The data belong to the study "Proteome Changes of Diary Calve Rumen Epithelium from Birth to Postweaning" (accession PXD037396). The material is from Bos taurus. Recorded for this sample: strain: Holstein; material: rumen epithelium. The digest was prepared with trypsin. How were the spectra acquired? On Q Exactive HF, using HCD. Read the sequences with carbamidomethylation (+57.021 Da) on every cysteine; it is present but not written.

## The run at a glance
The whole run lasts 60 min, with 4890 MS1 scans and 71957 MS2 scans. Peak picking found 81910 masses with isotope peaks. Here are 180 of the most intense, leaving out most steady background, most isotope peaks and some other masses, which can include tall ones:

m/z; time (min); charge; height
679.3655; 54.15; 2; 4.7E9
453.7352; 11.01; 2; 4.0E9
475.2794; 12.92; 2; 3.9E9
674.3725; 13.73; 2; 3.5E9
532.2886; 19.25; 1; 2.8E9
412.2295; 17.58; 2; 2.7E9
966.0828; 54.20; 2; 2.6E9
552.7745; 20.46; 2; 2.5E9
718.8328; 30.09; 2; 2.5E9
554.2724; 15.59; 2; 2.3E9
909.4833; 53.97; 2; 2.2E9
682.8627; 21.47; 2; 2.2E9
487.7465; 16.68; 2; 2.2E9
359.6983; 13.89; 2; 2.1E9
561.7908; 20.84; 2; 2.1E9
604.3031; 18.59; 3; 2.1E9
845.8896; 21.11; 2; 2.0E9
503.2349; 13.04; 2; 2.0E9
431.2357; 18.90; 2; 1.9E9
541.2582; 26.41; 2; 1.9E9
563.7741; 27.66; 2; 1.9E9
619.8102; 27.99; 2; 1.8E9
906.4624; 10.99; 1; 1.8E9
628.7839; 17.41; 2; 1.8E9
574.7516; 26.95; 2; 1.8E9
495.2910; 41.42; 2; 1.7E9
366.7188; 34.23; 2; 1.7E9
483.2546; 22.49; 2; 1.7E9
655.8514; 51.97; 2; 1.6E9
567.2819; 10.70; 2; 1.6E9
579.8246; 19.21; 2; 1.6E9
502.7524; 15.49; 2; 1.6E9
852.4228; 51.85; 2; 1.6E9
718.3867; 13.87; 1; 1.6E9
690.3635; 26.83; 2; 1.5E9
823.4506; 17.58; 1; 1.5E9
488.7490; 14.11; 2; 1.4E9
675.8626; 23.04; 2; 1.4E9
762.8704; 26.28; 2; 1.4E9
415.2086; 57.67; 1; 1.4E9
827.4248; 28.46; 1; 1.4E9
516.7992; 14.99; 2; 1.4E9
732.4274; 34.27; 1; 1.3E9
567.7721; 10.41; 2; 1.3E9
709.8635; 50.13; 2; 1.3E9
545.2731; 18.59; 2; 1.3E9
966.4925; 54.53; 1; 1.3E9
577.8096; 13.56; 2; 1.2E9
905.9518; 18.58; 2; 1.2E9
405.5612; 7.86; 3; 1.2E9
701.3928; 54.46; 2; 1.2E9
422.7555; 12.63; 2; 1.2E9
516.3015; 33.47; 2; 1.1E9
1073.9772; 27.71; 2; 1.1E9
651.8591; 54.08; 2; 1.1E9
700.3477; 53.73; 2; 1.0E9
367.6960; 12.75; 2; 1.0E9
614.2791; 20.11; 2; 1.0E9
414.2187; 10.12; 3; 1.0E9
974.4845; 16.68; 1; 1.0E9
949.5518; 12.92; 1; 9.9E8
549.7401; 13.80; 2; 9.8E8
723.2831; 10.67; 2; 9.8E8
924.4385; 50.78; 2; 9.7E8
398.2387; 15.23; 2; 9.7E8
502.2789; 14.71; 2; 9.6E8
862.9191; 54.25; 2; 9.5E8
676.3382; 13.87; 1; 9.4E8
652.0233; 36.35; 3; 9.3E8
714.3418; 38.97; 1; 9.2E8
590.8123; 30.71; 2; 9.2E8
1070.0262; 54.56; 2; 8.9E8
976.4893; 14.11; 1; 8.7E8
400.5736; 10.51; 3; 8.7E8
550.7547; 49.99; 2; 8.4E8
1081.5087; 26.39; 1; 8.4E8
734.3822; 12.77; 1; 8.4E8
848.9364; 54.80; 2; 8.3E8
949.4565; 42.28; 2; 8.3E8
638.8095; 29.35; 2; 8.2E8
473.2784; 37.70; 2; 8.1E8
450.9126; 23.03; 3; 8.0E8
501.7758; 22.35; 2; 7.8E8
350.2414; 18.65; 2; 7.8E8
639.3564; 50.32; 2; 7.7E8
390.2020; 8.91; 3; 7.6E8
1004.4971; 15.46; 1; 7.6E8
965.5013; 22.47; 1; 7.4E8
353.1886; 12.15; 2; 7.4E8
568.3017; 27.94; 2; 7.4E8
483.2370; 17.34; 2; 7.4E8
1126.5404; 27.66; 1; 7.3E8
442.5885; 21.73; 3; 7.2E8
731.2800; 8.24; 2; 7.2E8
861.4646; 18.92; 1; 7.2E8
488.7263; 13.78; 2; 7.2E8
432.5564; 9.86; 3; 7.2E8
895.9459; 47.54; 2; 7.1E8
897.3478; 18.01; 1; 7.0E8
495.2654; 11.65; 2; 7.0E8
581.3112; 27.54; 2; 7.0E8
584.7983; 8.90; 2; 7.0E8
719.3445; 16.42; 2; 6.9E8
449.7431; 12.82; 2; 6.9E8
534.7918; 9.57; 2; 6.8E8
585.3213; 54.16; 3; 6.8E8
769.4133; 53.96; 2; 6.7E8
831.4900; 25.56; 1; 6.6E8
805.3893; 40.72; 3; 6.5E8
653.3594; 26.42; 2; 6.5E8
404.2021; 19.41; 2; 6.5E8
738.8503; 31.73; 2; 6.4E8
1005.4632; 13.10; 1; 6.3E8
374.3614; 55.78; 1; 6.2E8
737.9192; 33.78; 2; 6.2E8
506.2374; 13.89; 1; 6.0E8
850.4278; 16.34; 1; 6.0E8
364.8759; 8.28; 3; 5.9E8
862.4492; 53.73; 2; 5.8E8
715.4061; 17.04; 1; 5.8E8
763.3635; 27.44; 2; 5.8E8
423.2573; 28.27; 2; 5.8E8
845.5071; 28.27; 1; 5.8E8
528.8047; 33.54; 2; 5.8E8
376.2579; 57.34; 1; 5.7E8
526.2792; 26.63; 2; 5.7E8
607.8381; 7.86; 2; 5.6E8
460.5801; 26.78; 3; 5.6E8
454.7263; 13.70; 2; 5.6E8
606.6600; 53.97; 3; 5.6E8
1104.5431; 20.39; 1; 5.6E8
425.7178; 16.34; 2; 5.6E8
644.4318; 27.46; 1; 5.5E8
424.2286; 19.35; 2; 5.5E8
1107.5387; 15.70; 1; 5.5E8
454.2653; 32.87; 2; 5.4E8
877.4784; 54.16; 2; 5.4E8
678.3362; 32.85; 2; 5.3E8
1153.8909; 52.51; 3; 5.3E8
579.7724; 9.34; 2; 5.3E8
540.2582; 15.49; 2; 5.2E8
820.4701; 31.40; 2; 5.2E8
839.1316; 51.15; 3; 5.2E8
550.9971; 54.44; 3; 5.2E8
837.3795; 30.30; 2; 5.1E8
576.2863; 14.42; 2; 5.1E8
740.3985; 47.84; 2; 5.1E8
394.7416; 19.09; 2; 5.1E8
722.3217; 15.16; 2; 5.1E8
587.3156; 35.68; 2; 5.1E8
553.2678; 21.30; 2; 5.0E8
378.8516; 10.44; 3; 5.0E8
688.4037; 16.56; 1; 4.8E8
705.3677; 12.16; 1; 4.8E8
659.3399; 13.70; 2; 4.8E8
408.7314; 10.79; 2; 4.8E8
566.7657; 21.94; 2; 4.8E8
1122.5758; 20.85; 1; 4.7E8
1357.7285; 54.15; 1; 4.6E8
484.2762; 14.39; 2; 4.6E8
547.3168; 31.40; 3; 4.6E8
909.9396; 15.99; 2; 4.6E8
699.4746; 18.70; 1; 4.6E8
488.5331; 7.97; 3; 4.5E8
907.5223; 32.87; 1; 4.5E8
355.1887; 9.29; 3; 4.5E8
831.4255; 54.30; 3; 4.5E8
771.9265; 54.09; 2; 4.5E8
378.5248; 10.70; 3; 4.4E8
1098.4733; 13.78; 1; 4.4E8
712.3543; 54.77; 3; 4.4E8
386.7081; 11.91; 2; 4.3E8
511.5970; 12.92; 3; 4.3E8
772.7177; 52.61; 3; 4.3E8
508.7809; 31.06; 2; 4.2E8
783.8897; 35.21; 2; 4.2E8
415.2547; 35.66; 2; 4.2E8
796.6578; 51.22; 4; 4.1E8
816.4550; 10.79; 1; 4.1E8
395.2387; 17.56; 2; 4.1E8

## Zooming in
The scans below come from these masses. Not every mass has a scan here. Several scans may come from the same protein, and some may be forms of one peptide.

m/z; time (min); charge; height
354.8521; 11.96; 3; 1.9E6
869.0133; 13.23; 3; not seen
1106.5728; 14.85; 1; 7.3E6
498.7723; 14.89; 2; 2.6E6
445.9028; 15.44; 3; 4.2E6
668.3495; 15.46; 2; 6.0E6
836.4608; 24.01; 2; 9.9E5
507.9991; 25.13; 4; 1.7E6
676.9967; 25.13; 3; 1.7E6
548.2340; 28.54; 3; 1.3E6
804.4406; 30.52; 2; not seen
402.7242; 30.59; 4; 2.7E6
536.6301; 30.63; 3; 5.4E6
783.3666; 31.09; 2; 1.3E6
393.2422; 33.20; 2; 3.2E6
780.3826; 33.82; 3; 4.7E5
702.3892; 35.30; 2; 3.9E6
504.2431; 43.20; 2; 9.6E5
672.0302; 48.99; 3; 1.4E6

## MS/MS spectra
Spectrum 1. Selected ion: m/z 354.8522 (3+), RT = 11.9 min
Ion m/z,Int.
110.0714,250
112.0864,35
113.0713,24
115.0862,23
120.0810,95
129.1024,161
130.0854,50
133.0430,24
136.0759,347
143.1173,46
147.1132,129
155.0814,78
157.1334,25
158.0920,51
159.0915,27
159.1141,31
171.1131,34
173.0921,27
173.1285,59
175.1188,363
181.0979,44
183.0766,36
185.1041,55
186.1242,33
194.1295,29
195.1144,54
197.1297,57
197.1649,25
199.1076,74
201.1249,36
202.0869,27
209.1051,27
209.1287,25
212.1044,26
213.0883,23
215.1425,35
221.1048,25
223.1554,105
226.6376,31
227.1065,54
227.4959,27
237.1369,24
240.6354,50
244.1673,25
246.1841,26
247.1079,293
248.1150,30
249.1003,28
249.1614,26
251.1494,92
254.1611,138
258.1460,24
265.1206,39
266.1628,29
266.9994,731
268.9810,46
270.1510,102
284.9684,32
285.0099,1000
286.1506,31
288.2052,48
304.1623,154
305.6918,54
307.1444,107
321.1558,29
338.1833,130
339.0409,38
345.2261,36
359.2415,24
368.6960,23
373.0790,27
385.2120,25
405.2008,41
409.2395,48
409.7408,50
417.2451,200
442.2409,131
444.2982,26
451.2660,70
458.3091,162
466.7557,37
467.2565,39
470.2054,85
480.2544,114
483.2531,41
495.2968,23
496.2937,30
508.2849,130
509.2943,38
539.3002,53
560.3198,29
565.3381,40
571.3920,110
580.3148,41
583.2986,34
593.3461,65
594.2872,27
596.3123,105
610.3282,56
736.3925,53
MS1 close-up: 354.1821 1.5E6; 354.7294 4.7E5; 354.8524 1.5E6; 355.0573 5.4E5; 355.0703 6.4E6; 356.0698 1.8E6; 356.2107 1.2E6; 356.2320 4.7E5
Explained peaks: 147.1132 (y1), 307.1444 (y2), 470.2054 (y3), 583.2986 (y4), 405.2008 (y6++), 483.2531 (y7++), 254.1611 (b2), 480.2544 (b4), 240.6354 (b4++), 593.3461 (b5), 129.1024 (y1-H2O), 130.0854 (y1-NH3), 237.1369 (b2-NH3), 112.0864 (immonium R-NH3), 133.0430 (immonium C(cam)), 136.0759 (immonium Y)
Candidate sequences:
- PRPELYCK, 80%
- other, 20%
From: Laminin subunit alpha-3 (LAMA3, A0AAA9RWY8), if the peptide is right

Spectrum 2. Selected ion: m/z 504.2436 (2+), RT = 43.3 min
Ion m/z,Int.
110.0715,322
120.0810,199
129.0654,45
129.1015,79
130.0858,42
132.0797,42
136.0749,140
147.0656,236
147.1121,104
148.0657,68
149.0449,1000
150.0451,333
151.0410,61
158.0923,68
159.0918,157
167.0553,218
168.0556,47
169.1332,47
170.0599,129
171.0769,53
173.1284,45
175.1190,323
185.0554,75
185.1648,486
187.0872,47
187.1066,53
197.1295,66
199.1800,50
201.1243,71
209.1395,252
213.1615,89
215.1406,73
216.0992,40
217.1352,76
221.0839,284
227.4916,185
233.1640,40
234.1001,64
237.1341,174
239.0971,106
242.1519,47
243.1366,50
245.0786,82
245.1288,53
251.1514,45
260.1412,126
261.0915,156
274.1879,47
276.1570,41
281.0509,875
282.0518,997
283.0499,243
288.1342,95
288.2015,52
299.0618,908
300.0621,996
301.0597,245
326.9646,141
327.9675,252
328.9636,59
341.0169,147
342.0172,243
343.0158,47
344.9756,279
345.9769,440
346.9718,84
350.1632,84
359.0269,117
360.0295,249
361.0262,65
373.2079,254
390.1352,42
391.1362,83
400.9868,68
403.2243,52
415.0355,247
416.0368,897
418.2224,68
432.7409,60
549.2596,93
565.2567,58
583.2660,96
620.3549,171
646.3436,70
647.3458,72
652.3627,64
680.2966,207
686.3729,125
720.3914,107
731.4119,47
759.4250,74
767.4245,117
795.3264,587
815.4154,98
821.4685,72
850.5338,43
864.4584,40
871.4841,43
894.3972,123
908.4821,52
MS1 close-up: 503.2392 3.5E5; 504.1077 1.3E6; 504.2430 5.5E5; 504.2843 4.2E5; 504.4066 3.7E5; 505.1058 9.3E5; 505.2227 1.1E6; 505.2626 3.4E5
Explained peaks: 175.1190 (y1), 418.2224 (y3), 549.2596 (y4), 680.2966 (y5), 795.3264 (y6), 894.3972 (y7), 213.1615 (b2), 158.0923 (y1-NH3), 185.1648 (a2), 159.0918 (immonium W)
Candidate sequences:
- LVDMMGWR, 90%
From: Laminin subunit alpha-3 (LAMA3, A0AAA9RWY8)

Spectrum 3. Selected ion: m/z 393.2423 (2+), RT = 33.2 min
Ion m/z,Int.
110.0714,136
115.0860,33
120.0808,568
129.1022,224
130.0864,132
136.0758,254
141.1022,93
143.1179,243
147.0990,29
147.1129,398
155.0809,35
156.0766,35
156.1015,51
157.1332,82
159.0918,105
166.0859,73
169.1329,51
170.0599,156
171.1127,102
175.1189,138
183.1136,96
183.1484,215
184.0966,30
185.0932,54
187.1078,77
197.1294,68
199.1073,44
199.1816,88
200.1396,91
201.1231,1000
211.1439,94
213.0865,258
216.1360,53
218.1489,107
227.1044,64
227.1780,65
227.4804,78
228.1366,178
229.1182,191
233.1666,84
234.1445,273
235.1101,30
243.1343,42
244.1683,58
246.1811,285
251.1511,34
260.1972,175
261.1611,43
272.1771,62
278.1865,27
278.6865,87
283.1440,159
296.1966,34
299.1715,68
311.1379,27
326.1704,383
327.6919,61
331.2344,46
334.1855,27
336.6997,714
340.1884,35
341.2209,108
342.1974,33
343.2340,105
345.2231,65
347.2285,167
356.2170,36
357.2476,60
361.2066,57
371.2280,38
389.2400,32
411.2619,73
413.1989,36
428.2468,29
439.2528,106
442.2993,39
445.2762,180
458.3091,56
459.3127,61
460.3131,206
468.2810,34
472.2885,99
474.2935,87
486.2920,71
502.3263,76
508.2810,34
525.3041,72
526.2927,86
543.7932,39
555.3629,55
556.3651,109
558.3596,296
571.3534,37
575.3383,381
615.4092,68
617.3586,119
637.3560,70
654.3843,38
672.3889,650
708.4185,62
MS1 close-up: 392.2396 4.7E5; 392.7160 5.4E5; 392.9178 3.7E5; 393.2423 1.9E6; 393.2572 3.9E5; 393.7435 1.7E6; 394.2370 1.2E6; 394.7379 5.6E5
Explained peaks: 147.1129 (y1), 234.1445 (y2), 347.2285 (y3), 460.3131 (y4), 575.3383 (y5), 672.3889 (y6), 336.6997 (y6++), 211.1439 (b2), 326.1704 (b3), 439.2528 (b4), 129.1022 (y1-H2O), 130.0864 (y1-NH3), 216.1360 (y2-H2O), 442.2993 (y4-H2O), 654.3843 (y6-H2O), 327.6919 (y6-H2O++), 183.1484 (a2), 411.2619 (a4)
Candidate sequences:
- LPDLLSK, 99%
From: Laminin subunit alpha-3 (LAMA3, A0AAA9RWY8)

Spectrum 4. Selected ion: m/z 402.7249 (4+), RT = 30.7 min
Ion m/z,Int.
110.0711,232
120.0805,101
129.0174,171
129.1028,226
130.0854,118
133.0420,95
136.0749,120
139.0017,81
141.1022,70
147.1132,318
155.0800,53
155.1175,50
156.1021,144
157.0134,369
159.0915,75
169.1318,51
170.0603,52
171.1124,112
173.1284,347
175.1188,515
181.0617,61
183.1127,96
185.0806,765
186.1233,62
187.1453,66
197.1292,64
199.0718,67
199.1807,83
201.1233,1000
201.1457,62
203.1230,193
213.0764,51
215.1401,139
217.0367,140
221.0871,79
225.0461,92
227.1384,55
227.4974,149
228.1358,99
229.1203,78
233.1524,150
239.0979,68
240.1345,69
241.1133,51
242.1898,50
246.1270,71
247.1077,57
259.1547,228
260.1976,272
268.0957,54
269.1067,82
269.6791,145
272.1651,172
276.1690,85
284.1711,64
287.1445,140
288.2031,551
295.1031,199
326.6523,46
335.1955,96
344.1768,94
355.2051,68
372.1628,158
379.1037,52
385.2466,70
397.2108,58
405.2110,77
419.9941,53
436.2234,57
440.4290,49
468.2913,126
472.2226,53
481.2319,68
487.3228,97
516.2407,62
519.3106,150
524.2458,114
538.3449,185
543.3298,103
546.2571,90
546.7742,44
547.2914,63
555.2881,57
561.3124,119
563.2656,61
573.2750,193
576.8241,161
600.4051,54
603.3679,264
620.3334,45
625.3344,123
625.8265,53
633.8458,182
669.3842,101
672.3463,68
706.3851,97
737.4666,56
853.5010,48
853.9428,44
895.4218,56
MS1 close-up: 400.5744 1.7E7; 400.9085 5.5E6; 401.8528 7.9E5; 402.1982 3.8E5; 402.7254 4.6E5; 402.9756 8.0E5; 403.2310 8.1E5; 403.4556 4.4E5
Explained peaks: 147.1132 (y1), 260.1976 (y2), 487.3228 (y4), 600.4051 (y5), 737.4666 (y6), 519.3106 (y9++), 576.8241 (y10++), 633.8458 (y11++), 229.1203 (b2), 129.1028 (y1-H2O), 130.0854 (y1-NH3), 625.3344 (y11-NH3++), 201.1233 (a2), 110.0711 (immonium H)
Candidate sequences:
- DIINDGKDHLVQIK, 99%
From: Laminin subunit alpha-3 (LAMA3, A0AAA9RWY8)

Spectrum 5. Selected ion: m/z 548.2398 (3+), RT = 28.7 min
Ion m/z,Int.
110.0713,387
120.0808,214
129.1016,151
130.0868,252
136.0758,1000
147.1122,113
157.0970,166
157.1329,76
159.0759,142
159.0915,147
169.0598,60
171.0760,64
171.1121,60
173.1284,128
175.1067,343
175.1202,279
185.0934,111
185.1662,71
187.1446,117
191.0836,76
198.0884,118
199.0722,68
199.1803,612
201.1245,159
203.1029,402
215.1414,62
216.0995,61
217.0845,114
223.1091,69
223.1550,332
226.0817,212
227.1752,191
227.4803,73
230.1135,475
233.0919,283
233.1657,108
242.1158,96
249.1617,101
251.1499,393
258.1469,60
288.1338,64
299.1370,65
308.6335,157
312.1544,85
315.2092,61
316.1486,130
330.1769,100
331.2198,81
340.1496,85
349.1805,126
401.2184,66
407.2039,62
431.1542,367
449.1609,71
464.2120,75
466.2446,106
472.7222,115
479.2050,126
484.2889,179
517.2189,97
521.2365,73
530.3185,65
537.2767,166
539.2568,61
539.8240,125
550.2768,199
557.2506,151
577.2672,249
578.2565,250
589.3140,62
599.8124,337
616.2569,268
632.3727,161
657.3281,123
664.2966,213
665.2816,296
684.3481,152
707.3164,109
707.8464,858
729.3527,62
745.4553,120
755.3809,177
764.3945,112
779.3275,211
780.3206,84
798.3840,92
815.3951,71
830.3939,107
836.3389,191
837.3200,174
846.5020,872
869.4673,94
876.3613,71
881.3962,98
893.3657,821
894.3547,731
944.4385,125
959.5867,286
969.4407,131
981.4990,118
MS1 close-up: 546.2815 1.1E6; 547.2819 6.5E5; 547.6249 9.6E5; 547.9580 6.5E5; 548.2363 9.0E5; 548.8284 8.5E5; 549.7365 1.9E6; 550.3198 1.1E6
Explained peaks: 175.1202 (y1), 479.2050 (y4), 616.2569 (y5), 308.6335 (y5++), 729.3527 (y6), 830.3939 (y7), 944.4385 (y8), 472.7222 (y8++), 464.2120 (y8-NH3++), 557.2506 (y9-NH3++), 169.0598 (b2-H2O), 159.0759 (a2), 110.0713 (immonium H), 136.0758 (immonium Y), 159.0915 (immonium W)
Candidate sequences:
- EGYYWNTIHGSCR, 99%
From: Laminin subunit alpha-3 (LAMA3, A0AAA9RWY8)

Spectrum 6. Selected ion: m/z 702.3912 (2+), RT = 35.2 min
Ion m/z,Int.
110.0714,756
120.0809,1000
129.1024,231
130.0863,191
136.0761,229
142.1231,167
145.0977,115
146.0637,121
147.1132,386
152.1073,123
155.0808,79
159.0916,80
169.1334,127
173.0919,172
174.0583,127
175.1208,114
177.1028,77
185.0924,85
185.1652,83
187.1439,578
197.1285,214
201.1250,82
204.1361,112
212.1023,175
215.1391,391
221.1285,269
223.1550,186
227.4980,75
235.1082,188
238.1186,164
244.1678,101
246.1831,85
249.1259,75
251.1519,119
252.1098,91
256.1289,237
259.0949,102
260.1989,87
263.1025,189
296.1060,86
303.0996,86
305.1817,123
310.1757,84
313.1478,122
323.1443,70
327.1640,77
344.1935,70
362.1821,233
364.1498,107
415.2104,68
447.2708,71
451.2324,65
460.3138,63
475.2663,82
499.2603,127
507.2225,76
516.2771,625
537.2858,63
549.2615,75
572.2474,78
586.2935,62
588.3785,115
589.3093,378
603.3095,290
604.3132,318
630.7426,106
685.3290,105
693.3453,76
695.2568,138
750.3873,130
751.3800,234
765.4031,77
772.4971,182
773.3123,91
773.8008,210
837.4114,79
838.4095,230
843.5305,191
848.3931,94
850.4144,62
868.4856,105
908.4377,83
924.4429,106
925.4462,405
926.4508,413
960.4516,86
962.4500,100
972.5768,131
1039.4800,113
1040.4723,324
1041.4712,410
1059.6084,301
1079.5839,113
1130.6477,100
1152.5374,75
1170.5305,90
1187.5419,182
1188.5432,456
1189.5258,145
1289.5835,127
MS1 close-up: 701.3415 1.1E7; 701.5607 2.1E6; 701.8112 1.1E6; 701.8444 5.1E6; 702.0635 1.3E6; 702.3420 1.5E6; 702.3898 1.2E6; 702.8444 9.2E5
Explained peaks: 147.1132 (y1), 260.1989 (y2), 460.3138 (y4), 588.3785 (y5), 772.4971 (y7), 843.5305 (y8), 972.5768 (y9), 1059.6084 (y10), 1130.6477 (y11), 173.0919 (b2), 129.1024 (y1-H2O), 130.0863 (y1-NH3), 155.0808 (b2-H2O), 256.1289 (b3-H2O), 327.1640 (b4-H2O), 926.4508 (b10-H2O), 145.0977 (a2)
Candidate sequences:
- ATTASEAALQTVIK, 99%
From: Laminin subunit alpha-3 (LAMA3, A0AAA9RWY8)
Probably co-isolated: LTFDSSFSPNTGK (2+), giving 204.1361 (y2), 215.1391 (b2), 305.1817 (y3), 516.2771 (y5), 603.3095 (y6), 837.4114 (y8), 924.4429 (y9), 1039.4800 (y10)

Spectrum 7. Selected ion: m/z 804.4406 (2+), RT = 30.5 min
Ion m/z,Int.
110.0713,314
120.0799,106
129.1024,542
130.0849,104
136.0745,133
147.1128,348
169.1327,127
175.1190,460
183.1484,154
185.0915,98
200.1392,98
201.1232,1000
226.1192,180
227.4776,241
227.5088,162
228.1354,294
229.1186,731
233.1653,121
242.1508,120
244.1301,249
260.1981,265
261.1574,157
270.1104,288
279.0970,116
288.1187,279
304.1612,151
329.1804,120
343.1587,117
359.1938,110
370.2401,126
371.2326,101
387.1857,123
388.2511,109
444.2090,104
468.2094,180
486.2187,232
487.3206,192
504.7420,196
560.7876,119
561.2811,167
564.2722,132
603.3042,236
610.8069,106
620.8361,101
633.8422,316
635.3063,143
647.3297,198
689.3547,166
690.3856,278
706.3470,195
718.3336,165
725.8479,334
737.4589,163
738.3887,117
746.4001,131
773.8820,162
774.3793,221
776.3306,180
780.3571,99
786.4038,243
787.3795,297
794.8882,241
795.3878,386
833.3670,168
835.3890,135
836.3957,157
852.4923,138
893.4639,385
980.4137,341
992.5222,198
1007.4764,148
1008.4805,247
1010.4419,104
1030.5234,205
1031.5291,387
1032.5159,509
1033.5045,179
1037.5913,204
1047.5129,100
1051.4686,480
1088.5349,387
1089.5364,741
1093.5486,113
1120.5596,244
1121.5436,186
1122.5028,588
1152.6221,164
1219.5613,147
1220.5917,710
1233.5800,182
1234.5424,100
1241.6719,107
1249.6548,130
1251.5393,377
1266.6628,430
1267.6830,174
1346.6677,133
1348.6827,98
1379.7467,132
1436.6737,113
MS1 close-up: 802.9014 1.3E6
The same neutral mass as scan 4, in a different charge state and at about the same time. Recurring here: that scan's b2, y1, y2, y4, y6 and y11++.
Explained peaks: 147.1128 (y1), 260.1981 (y2), 388.2511 (y3), 487.3206 (y4), 737.4589 (y6), 852.4923 (y7), 1037.5913 (y9), 1152.6221 (y10), 1266.6628 (y11), 633.8422 (y11++), 1379.7467 (y12), 690.3856 (y12++), 229.1186 (b2), 1008.4805 (b9), 504.7420 (b9++), 1121.5436 (b10), 561.2811 (b10++), 610.8069 (b11++), 1348.6827 (b12), 129.1024 (y1-H2O), 130.0849 (y1-NH3), 371.2326 (y3-NH3), 1249.6548 (y11-NH3), 738.3887 (b7-H2O), 201.1232 (a2), 343.1587 (internal IND), 110.0713 (immonium H)
Candidate sequences:
- DIINDGKDHLVQIK, 99%
From: Laminin subunit alpha-3 (LAMA3, A0AAA9RWY8)

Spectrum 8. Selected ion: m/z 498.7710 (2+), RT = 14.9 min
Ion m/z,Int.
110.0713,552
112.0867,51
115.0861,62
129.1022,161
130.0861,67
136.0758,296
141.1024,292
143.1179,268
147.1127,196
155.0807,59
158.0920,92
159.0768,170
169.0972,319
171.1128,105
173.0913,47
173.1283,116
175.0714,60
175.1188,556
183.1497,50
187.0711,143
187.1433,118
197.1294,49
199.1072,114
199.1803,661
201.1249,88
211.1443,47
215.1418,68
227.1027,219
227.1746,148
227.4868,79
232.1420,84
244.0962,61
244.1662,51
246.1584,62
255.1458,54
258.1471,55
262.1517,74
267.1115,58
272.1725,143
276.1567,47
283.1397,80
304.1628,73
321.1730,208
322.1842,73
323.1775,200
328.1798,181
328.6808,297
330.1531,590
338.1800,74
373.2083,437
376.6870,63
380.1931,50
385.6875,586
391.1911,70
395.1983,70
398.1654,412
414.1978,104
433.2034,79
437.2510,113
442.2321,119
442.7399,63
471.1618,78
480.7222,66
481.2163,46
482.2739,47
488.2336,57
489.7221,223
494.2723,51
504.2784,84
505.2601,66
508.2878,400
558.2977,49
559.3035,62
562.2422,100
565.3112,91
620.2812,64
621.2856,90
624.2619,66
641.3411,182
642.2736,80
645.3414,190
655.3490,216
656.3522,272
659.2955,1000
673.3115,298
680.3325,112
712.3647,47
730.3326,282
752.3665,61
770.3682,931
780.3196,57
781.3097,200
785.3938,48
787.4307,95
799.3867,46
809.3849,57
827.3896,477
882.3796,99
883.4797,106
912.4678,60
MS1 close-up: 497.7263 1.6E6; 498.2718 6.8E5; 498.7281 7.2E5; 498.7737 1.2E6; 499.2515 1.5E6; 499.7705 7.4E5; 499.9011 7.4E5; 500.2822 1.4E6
Explained peaks: 147.1127 (y1), 276.1567 (y2), 373.2083 (y3), 488.2336 (y4), 673.3115 (y6), 770.3682 (y7), 385.6875 (y7++), 442.2321 (y8++), 227.1746 (b2), 129.1022 (y1-H2O), 130.0861 (y1-NH3), 258.1471 (y2-H2O), 752.3665 (y7-H2O), 376.6870 (y7-H2O++), 199.1803 (a2), 283.1397 (internal PGQ), 398.1654 (internal PGQD), 624.2619 (internal PGQDPE)
Candidate sequences:
- LLPGQDPEK, 99%
From: Peptidyl-prolyl cis-trans isomerase FKBP10 (FKBP10, Q2HJ89)

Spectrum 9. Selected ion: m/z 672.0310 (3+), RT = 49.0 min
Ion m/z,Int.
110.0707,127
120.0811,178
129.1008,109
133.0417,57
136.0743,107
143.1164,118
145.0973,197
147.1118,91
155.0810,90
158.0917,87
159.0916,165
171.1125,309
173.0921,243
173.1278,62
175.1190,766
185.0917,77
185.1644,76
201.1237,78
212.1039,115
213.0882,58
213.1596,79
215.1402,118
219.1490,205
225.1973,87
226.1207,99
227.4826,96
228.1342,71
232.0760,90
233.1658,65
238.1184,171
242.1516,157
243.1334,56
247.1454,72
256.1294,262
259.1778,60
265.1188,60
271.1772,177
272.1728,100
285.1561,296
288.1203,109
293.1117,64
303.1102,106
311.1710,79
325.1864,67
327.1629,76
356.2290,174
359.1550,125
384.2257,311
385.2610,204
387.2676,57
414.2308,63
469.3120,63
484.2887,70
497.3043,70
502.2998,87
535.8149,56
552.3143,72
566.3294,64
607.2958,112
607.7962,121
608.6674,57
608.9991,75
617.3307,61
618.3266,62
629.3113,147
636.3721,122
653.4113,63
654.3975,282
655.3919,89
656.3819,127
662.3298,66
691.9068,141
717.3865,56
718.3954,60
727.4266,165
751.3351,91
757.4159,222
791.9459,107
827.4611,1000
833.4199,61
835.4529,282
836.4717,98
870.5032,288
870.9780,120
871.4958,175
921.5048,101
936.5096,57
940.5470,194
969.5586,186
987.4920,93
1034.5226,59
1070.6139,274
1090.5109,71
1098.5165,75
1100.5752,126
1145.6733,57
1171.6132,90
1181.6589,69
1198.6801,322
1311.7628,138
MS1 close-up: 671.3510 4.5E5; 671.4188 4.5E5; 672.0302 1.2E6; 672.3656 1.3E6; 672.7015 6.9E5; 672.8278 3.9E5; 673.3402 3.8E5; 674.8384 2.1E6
Against scan 6, this peptide measures about 610.30 Da heavier. Recurring here: that scan's b2. Shifted by that mass: scan 6's y1 to 757.4159 (y6 here), y2 to 870.5032 (y7 here), y4 to 1070.6139 (y9 here), y5 to 1198.6801 (y10 here).
Explained peaks: 175.1190 (y1), 272.1728 (y2), 385.2610 (y3), 757.4159 (y6), 870.5032 (y7), 969.5586 (y8), 1070.6139 (y9), 535.8149 (y9++), 1198.6801 (y10), 1311.7628 (y11), 656.3819 (y11++), 691.9068 (y12++), 727.4266 (y13++), 791.9459 (y14++), 835.4529 (y15++), 870.9780 (y16++), 921.5048 (y17++), 173.0921 (b2), 158.0917 (y1-NH3), 1181.6589 (y10-NH3), 155.0810 (b2-H2O), 256.1294 (b3-H2O), 327.1629 (b4-H2O), 145.0973 (a2), 288.1203 (internal ASE), 359.1550 (internal ASEA), 384.2257 (internal AALQ)
Candidate sequences:
- ATTASEAALQTVIKEDLPR, 99%
From: Laminin subunit alpha-3 (LAMA3, A0AAA9RWY8)
Probably co-isolated: VAACLPIDDVLR (2+), giving 171.1125 (b2), 242.1516 (b3), 502.2998 (y4), 827.4611 (y7), 940.5470 (y8), 1100.5752 (y9), 1171.6132 (y10)

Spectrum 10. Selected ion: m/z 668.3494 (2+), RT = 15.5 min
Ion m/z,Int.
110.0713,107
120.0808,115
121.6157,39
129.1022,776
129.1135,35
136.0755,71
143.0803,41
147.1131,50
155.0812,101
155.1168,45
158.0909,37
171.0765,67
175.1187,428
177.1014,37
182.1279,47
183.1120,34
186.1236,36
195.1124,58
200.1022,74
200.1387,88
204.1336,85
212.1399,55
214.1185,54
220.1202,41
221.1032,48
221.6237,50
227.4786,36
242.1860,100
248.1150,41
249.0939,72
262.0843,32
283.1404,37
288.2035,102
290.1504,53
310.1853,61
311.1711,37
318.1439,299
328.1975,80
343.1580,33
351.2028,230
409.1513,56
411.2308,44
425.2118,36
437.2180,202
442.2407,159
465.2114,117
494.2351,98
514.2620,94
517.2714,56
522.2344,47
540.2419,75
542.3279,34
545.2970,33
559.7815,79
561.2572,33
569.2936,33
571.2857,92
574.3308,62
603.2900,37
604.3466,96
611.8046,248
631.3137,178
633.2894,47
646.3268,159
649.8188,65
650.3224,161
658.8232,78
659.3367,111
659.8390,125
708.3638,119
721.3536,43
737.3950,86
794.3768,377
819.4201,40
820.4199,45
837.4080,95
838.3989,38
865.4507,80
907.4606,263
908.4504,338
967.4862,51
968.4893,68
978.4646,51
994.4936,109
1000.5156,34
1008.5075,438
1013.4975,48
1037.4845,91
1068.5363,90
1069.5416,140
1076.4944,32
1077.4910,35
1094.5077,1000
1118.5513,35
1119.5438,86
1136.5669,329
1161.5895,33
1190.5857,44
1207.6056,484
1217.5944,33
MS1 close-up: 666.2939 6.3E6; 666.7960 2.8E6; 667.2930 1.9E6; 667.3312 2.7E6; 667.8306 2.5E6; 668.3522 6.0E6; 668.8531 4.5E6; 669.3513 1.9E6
Explained peaks: 175.1187 (y1), 517.2714 (y4), 631.3137 (y5), 794.3768 (y6), 907.4606 (y7), 1008.5075 (y8), 1136.5669 (y9), 1207.6056 (y10), 200.1387 (b2), 328.1975 (b3), 542.3279 (b5), 1161.5895 (b10), 158.0909 (y1-NH3), 1118.5513 (y9-H2O), 1119.5438 (y9-NH3), 559.7815 (y9-H2O++), 1190.5857 (y10-NH3), 182.1279 (b2-H2O), 183.1120 (b2-NH3), 310.1853 (b3-H2O), 311.1711 (b3-NH3), 411.2308 (b4-H2O), 659.8390 (precursor-NH3++), 343.1580 (internal NID), 129.1135 (immonium R), 136.0755 (immonium Y)
Candidate sequences:
- KAQTLYNNIDR, 90%
From: Laminin subunit alpha-3 (LAMA3, A0AAA9RWY8)
Probably co-isolated: AAAQEQYSAAVAR (2+), giving 143.0803 (b2), 214.1185 (b3), 574.3308 (y6), 737.3950 (y7), 865.4507 (y8), 994.4936 (y9)

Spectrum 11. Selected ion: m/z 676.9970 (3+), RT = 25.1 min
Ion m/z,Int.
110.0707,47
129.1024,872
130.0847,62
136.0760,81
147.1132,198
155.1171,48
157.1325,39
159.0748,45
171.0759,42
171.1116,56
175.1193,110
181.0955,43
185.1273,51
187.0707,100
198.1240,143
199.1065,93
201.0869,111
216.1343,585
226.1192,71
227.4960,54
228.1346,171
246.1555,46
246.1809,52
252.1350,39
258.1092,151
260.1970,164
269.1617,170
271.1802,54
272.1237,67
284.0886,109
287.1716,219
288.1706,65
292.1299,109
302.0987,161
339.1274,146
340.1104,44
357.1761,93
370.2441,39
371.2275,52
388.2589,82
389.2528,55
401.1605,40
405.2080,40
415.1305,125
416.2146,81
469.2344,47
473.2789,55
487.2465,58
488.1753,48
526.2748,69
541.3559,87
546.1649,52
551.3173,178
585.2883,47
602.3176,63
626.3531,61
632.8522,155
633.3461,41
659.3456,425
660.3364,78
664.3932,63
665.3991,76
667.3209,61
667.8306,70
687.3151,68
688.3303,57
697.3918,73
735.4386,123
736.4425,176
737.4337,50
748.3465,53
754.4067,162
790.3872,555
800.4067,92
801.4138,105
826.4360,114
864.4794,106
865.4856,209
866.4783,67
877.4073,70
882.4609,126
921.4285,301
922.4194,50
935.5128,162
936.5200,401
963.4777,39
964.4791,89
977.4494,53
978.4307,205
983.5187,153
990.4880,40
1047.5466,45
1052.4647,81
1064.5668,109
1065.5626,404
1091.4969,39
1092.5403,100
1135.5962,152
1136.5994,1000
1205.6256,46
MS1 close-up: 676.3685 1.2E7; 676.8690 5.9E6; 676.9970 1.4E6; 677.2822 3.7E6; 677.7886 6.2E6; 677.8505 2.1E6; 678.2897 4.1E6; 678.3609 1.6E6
Explained peaks: 147.1132 (y1), 626.3531 (y6), 697.3918 (y7), 826.4360 (y8), 526.2748 (y10++), 687.3151 (b6), 978.4307 (b9), 129.1024 (y1-H2O), 130.0847 (y1-NH3), 405.2080 (y8-NH3++), 469.2344 (y9-NH3++), 110.0707 (immonium H), 136.0760 (immonium Y)
Candidate sequences:
- LFSSHDYGAPQEATLGAHK, 90%
From: Peptidyl-prolyl cis-trans isomerase FKBP10 (FKBP10, Q2HJ89)
Probably co-isolated: SKAEAEALYQIK (2+), giving 216.1343 (b2), 260.1970 (y2), 287.1716 (b3), 416.2146 (b4), 487.2465 (b5), 551.3173 (y4), 735.4386 (y6), 800.4067 (b8), 864.4794 (y7), 935.5128 (y8), 963.4777 (b9), 1135.5962 (y10)

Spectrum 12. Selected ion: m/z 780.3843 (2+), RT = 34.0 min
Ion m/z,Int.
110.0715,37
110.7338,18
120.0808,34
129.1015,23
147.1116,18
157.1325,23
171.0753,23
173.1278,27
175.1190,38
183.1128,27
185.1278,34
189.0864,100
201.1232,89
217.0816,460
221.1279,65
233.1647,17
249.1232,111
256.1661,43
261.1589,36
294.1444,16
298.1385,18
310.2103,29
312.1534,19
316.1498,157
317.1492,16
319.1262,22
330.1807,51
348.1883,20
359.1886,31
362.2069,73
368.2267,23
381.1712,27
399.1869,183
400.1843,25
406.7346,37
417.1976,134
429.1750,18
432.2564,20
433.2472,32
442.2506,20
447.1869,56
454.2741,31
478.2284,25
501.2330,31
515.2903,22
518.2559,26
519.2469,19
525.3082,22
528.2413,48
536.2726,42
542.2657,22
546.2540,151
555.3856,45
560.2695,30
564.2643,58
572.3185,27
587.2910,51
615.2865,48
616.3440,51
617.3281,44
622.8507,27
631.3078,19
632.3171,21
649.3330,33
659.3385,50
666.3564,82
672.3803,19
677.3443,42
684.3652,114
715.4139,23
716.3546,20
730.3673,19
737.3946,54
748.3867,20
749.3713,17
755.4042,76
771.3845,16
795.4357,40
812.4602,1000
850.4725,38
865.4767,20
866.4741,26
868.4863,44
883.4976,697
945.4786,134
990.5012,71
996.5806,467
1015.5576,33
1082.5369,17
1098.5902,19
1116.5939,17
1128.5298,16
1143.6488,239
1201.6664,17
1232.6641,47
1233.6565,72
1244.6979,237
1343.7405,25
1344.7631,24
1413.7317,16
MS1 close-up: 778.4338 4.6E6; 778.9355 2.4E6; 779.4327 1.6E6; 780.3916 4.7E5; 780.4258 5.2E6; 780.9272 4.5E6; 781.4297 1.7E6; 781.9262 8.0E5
Explained peaks: 175.1190 (y1), 432.2564 (y4), 945.4786 (y9), 1082.5369 (y10), 478.2284 (b5), 615.2865 (b6), 716.3546 (y14-NH3++), 587.2910 (a6), 771.3845 (precursor-H2O++), 110.0715 (immonium H)
Candidate sequences:
- (pyro)-QPTPAHPVMADLSGR, 90%
From: Laminin subunit alpha-3 (LAMA3, A0AAA9RWY8)
Probably co-isolated: SEVTFLAPVTRPDK (2+), giving 147.1116 (y1), 217.0816 (b2), 316.1498 (b3), 417.1976 (b4), 515.2903 (y4), 564.2643 (b5), 616.3440 (y5), 715.4139 (y6), 748.3867 (b7), 812.4602 (y7), 883.4976 (y8), 996.5806 (y9), 1143.6488 (y10), 1244.6979 (y11), 1413.7317 (b13)

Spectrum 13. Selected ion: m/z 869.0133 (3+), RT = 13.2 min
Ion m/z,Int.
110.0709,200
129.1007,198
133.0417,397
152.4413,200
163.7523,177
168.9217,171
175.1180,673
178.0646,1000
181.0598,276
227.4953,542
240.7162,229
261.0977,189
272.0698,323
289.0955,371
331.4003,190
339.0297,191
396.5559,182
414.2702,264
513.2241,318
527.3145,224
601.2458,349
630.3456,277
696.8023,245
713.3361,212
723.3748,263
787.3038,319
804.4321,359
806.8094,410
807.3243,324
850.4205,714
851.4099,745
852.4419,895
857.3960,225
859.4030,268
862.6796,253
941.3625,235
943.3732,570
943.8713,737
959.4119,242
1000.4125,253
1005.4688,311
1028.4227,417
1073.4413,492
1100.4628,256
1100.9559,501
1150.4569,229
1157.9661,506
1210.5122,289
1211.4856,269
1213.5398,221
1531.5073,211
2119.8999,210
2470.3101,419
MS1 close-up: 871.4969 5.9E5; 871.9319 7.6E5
Explained peaks: 175.1180 (y1), 601.2458 (y4), 787.3038 (y6), 959.4119 (y8), 1073.4413 (y9), 1210.5122 (y10), 806.8094 (y13++), 943.3732 (y15++), 1028.4227 (y17++), 1100.4628 (y19++), 1157.9661 (y20++), 289.0955 (b2), 1150.4569 (b20++), 272.0698 (b2-NH3), 133.0417 (a1), 261.0977 (a2), 862.6796 (precursor-NH3+++), 110.0709 (immonium H), 943.8713 (y15++ 13C), 1100.9559 (y19++ 13C)
Candidate sequences:
- CQDGSGICINCQHNTAGEHCER via the M+2 peak, 99%
From: Laminin subunit alpha-3 (LAMA3, A0AAA9RWY8)

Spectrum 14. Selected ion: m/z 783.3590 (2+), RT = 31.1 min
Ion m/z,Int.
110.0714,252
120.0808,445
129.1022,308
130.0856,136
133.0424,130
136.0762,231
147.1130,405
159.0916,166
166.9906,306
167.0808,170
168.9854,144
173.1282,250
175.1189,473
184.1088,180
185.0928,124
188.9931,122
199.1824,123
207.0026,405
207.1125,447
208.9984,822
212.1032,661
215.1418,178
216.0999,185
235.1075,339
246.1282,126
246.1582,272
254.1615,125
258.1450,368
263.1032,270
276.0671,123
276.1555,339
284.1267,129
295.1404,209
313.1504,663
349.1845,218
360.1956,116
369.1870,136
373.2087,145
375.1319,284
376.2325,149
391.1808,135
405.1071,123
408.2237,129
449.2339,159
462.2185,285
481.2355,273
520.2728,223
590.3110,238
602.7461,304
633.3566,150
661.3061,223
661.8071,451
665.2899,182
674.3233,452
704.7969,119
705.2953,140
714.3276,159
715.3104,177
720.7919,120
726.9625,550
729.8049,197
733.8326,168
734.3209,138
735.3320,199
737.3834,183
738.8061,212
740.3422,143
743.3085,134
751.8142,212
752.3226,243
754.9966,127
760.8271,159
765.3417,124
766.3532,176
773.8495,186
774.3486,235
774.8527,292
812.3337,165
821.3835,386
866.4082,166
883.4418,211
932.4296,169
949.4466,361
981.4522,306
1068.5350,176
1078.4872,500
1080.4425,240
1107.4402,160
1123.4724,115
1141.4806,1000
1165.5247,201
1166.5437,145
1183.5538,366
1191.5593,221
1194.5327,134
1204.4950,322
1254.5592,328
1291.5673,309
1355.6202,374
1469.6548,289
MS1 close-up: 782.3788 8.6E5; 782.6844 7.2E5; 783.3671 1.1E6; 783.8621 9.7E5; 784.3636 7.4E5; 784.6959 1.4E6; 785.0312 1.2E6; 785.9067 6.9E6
Explained peaks: 175.1189 (y1), 360.1956 (y3), 674.3233 (y6), 821.3835 (y7), 949.4466 (y8), 1078.4872 (y9), 1191.5593 (y10), 733.8326 (y12++), 375.1319 (b3), 932.4296 (y8-NH3), 774.3486 (precursor-H2O++), 774.8527 (precursor-NH3++), 120.0808 (immonium F), 133.0424 (immonium C(cam))
Candidate sequences:
- VDCLEQFGQEANR, 99%
From: Laminin subunit alpha-3 (LAMA3, A0AAA9RWY8)

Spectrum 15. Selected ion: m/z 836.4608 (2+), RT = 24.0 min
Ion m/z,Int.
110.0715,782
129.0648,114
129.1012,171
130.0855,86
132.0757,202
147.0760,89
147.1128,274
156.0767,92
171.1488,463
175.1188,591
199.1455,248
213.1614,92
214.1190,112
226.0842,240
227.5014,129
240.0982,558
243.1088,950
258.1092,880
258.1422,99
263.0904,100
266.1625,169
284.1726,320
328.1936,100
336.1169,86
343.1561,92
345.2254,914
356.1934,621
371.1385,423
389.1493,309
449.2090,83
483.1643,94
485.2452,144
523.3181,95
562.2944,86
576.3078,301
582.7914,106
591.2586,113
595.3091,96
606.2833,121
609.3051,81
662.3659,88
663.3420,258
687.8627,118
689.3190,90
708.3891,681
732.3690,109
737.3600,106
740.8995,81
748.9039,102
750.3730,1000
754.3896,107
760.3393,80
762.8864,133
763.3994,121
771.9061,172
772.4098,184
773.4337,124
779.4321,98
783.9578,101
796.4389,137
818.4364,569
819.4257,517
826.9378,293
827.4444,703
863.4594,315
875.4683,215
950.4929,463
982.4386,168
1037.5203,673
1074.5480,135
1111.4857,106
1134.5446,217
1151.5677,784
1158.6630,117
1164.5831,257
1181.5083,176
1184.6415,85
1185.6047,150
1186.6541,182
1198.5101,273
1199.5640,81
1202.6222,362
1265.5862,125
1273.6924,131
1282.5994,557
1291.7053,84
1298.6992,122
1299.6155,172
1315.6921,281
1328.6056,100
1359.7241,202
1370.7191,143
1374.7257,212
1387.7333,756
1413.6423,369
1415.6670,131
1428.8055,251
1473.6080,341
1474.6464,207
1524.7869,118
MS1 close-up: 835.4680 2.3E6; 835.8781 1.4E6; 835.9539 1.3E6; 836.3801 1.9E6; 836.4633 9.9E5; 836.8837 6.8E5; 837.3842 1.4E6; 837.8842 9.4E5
Explained peaks: 147.1128 (y1), 284.1726 (y2), 485.2452 (y4), 796.4389 (y7), 1202.6222 (y10), 1315.6921 (y11), 1428.8055 (y12), 243.1088 (b2), 356.1934 (b3), 875.4683 (b7), 1186.6541 (b10), 1273.6924 (b11), 1387.7333 (b12), 1524.7869 (b13), 762.8864 (b13++), 129.1012 (y1-H2O), 130.0855 (y1-NH3), 266.1625 (y2-H2O), 1185.6047 (y10-NH3), 1298.6992 (y11-NH3), 226.0842 (b2-NH3), 1370.7191 (b12-NH3), 754.3896 (b13-NH3++), 328.1936 (a3), 1158.6630 (a10), 826.9378 (precursor-H2O++), 827.4444 (precursor-NH3++), 110.0715 (immonium H)
Candidate sequences:
- NQLLSYRPTISNHK via the M+1 peak, 90%
From: Laminin subunit alpha-3 (LAMA3, A0AAA9RWY8)

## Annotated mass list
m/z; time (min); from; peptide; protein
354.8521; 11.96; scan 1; PRPELYCK (uncertain); LAMA3, if the peptide is right
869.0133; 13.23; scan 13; CQDGSGICINCQHNTAGEHCER via the M+2 peak; LAMA3
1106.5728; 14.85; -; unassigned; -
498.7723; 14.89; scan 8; LLPGQDPEK; FKBP10
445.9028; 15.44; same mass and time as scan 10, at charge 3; KAQTLYNNIDR; LAMA3
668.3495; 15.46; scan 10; KAQTLYNNIDR; LAMA3
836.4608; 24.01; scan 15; NQLLSYRPTISNHK via the M+1 peak; LAMA3
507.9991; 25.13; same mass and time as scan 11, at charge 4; LFSSHDYGAPQEATLGAHK; FKBP10
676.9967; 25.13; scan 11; LFSSHDYGAPQEATLGAHK; FKBP10
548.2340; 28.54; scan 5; EGYYWNTIHGSCR; LAMA3
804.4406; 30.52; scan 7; DIINDGKDHLVQIK; LAMA3
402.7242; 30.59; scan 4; DIINDGKDHLVQIK; LAMA3
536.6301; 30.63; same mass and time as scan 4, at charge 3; DIINDGKDHLVQIK; LAMA3
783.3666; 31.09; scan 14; VDCLEQFGQEANR; LAMA3
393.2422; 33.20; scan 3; LPDLLSK; LAMA3
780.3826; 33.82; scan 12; (pyro)-QPTPAHPVMADLSGR; LAMA3
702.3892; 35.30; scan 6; ATTASEAALQTVIK; LAMA3
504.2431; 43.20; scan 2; LVDMMGWR; LAMA3
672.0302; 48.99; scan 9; ATTASEAALQTVIKEDLPR; LAMA3

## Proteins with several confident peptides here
- Scans 2, 3, 4, 5, 6, 7, 9, 10, 12, 13, 14 and 15: 11 peptides of Laminin subunit alpha-3 (LAMA3, A0AAA9RWY8). These scans cover residues 187-199, 925-939, 1474-1481, 1695-1716, 1719-1731, 1871-1884, 1914-1924, 2195-2213, 2345-2351 and 2671-2684 of its 3334 residues. Scan 1 may belong here too.
- Scans 8 and 11: 2 peptides of Peptidyl-prolyl cis-trans isomerase FKBP10 (FKBP10, Q2HJ89). These scans cover residues 417-435 and 538-546 of its 583 residues.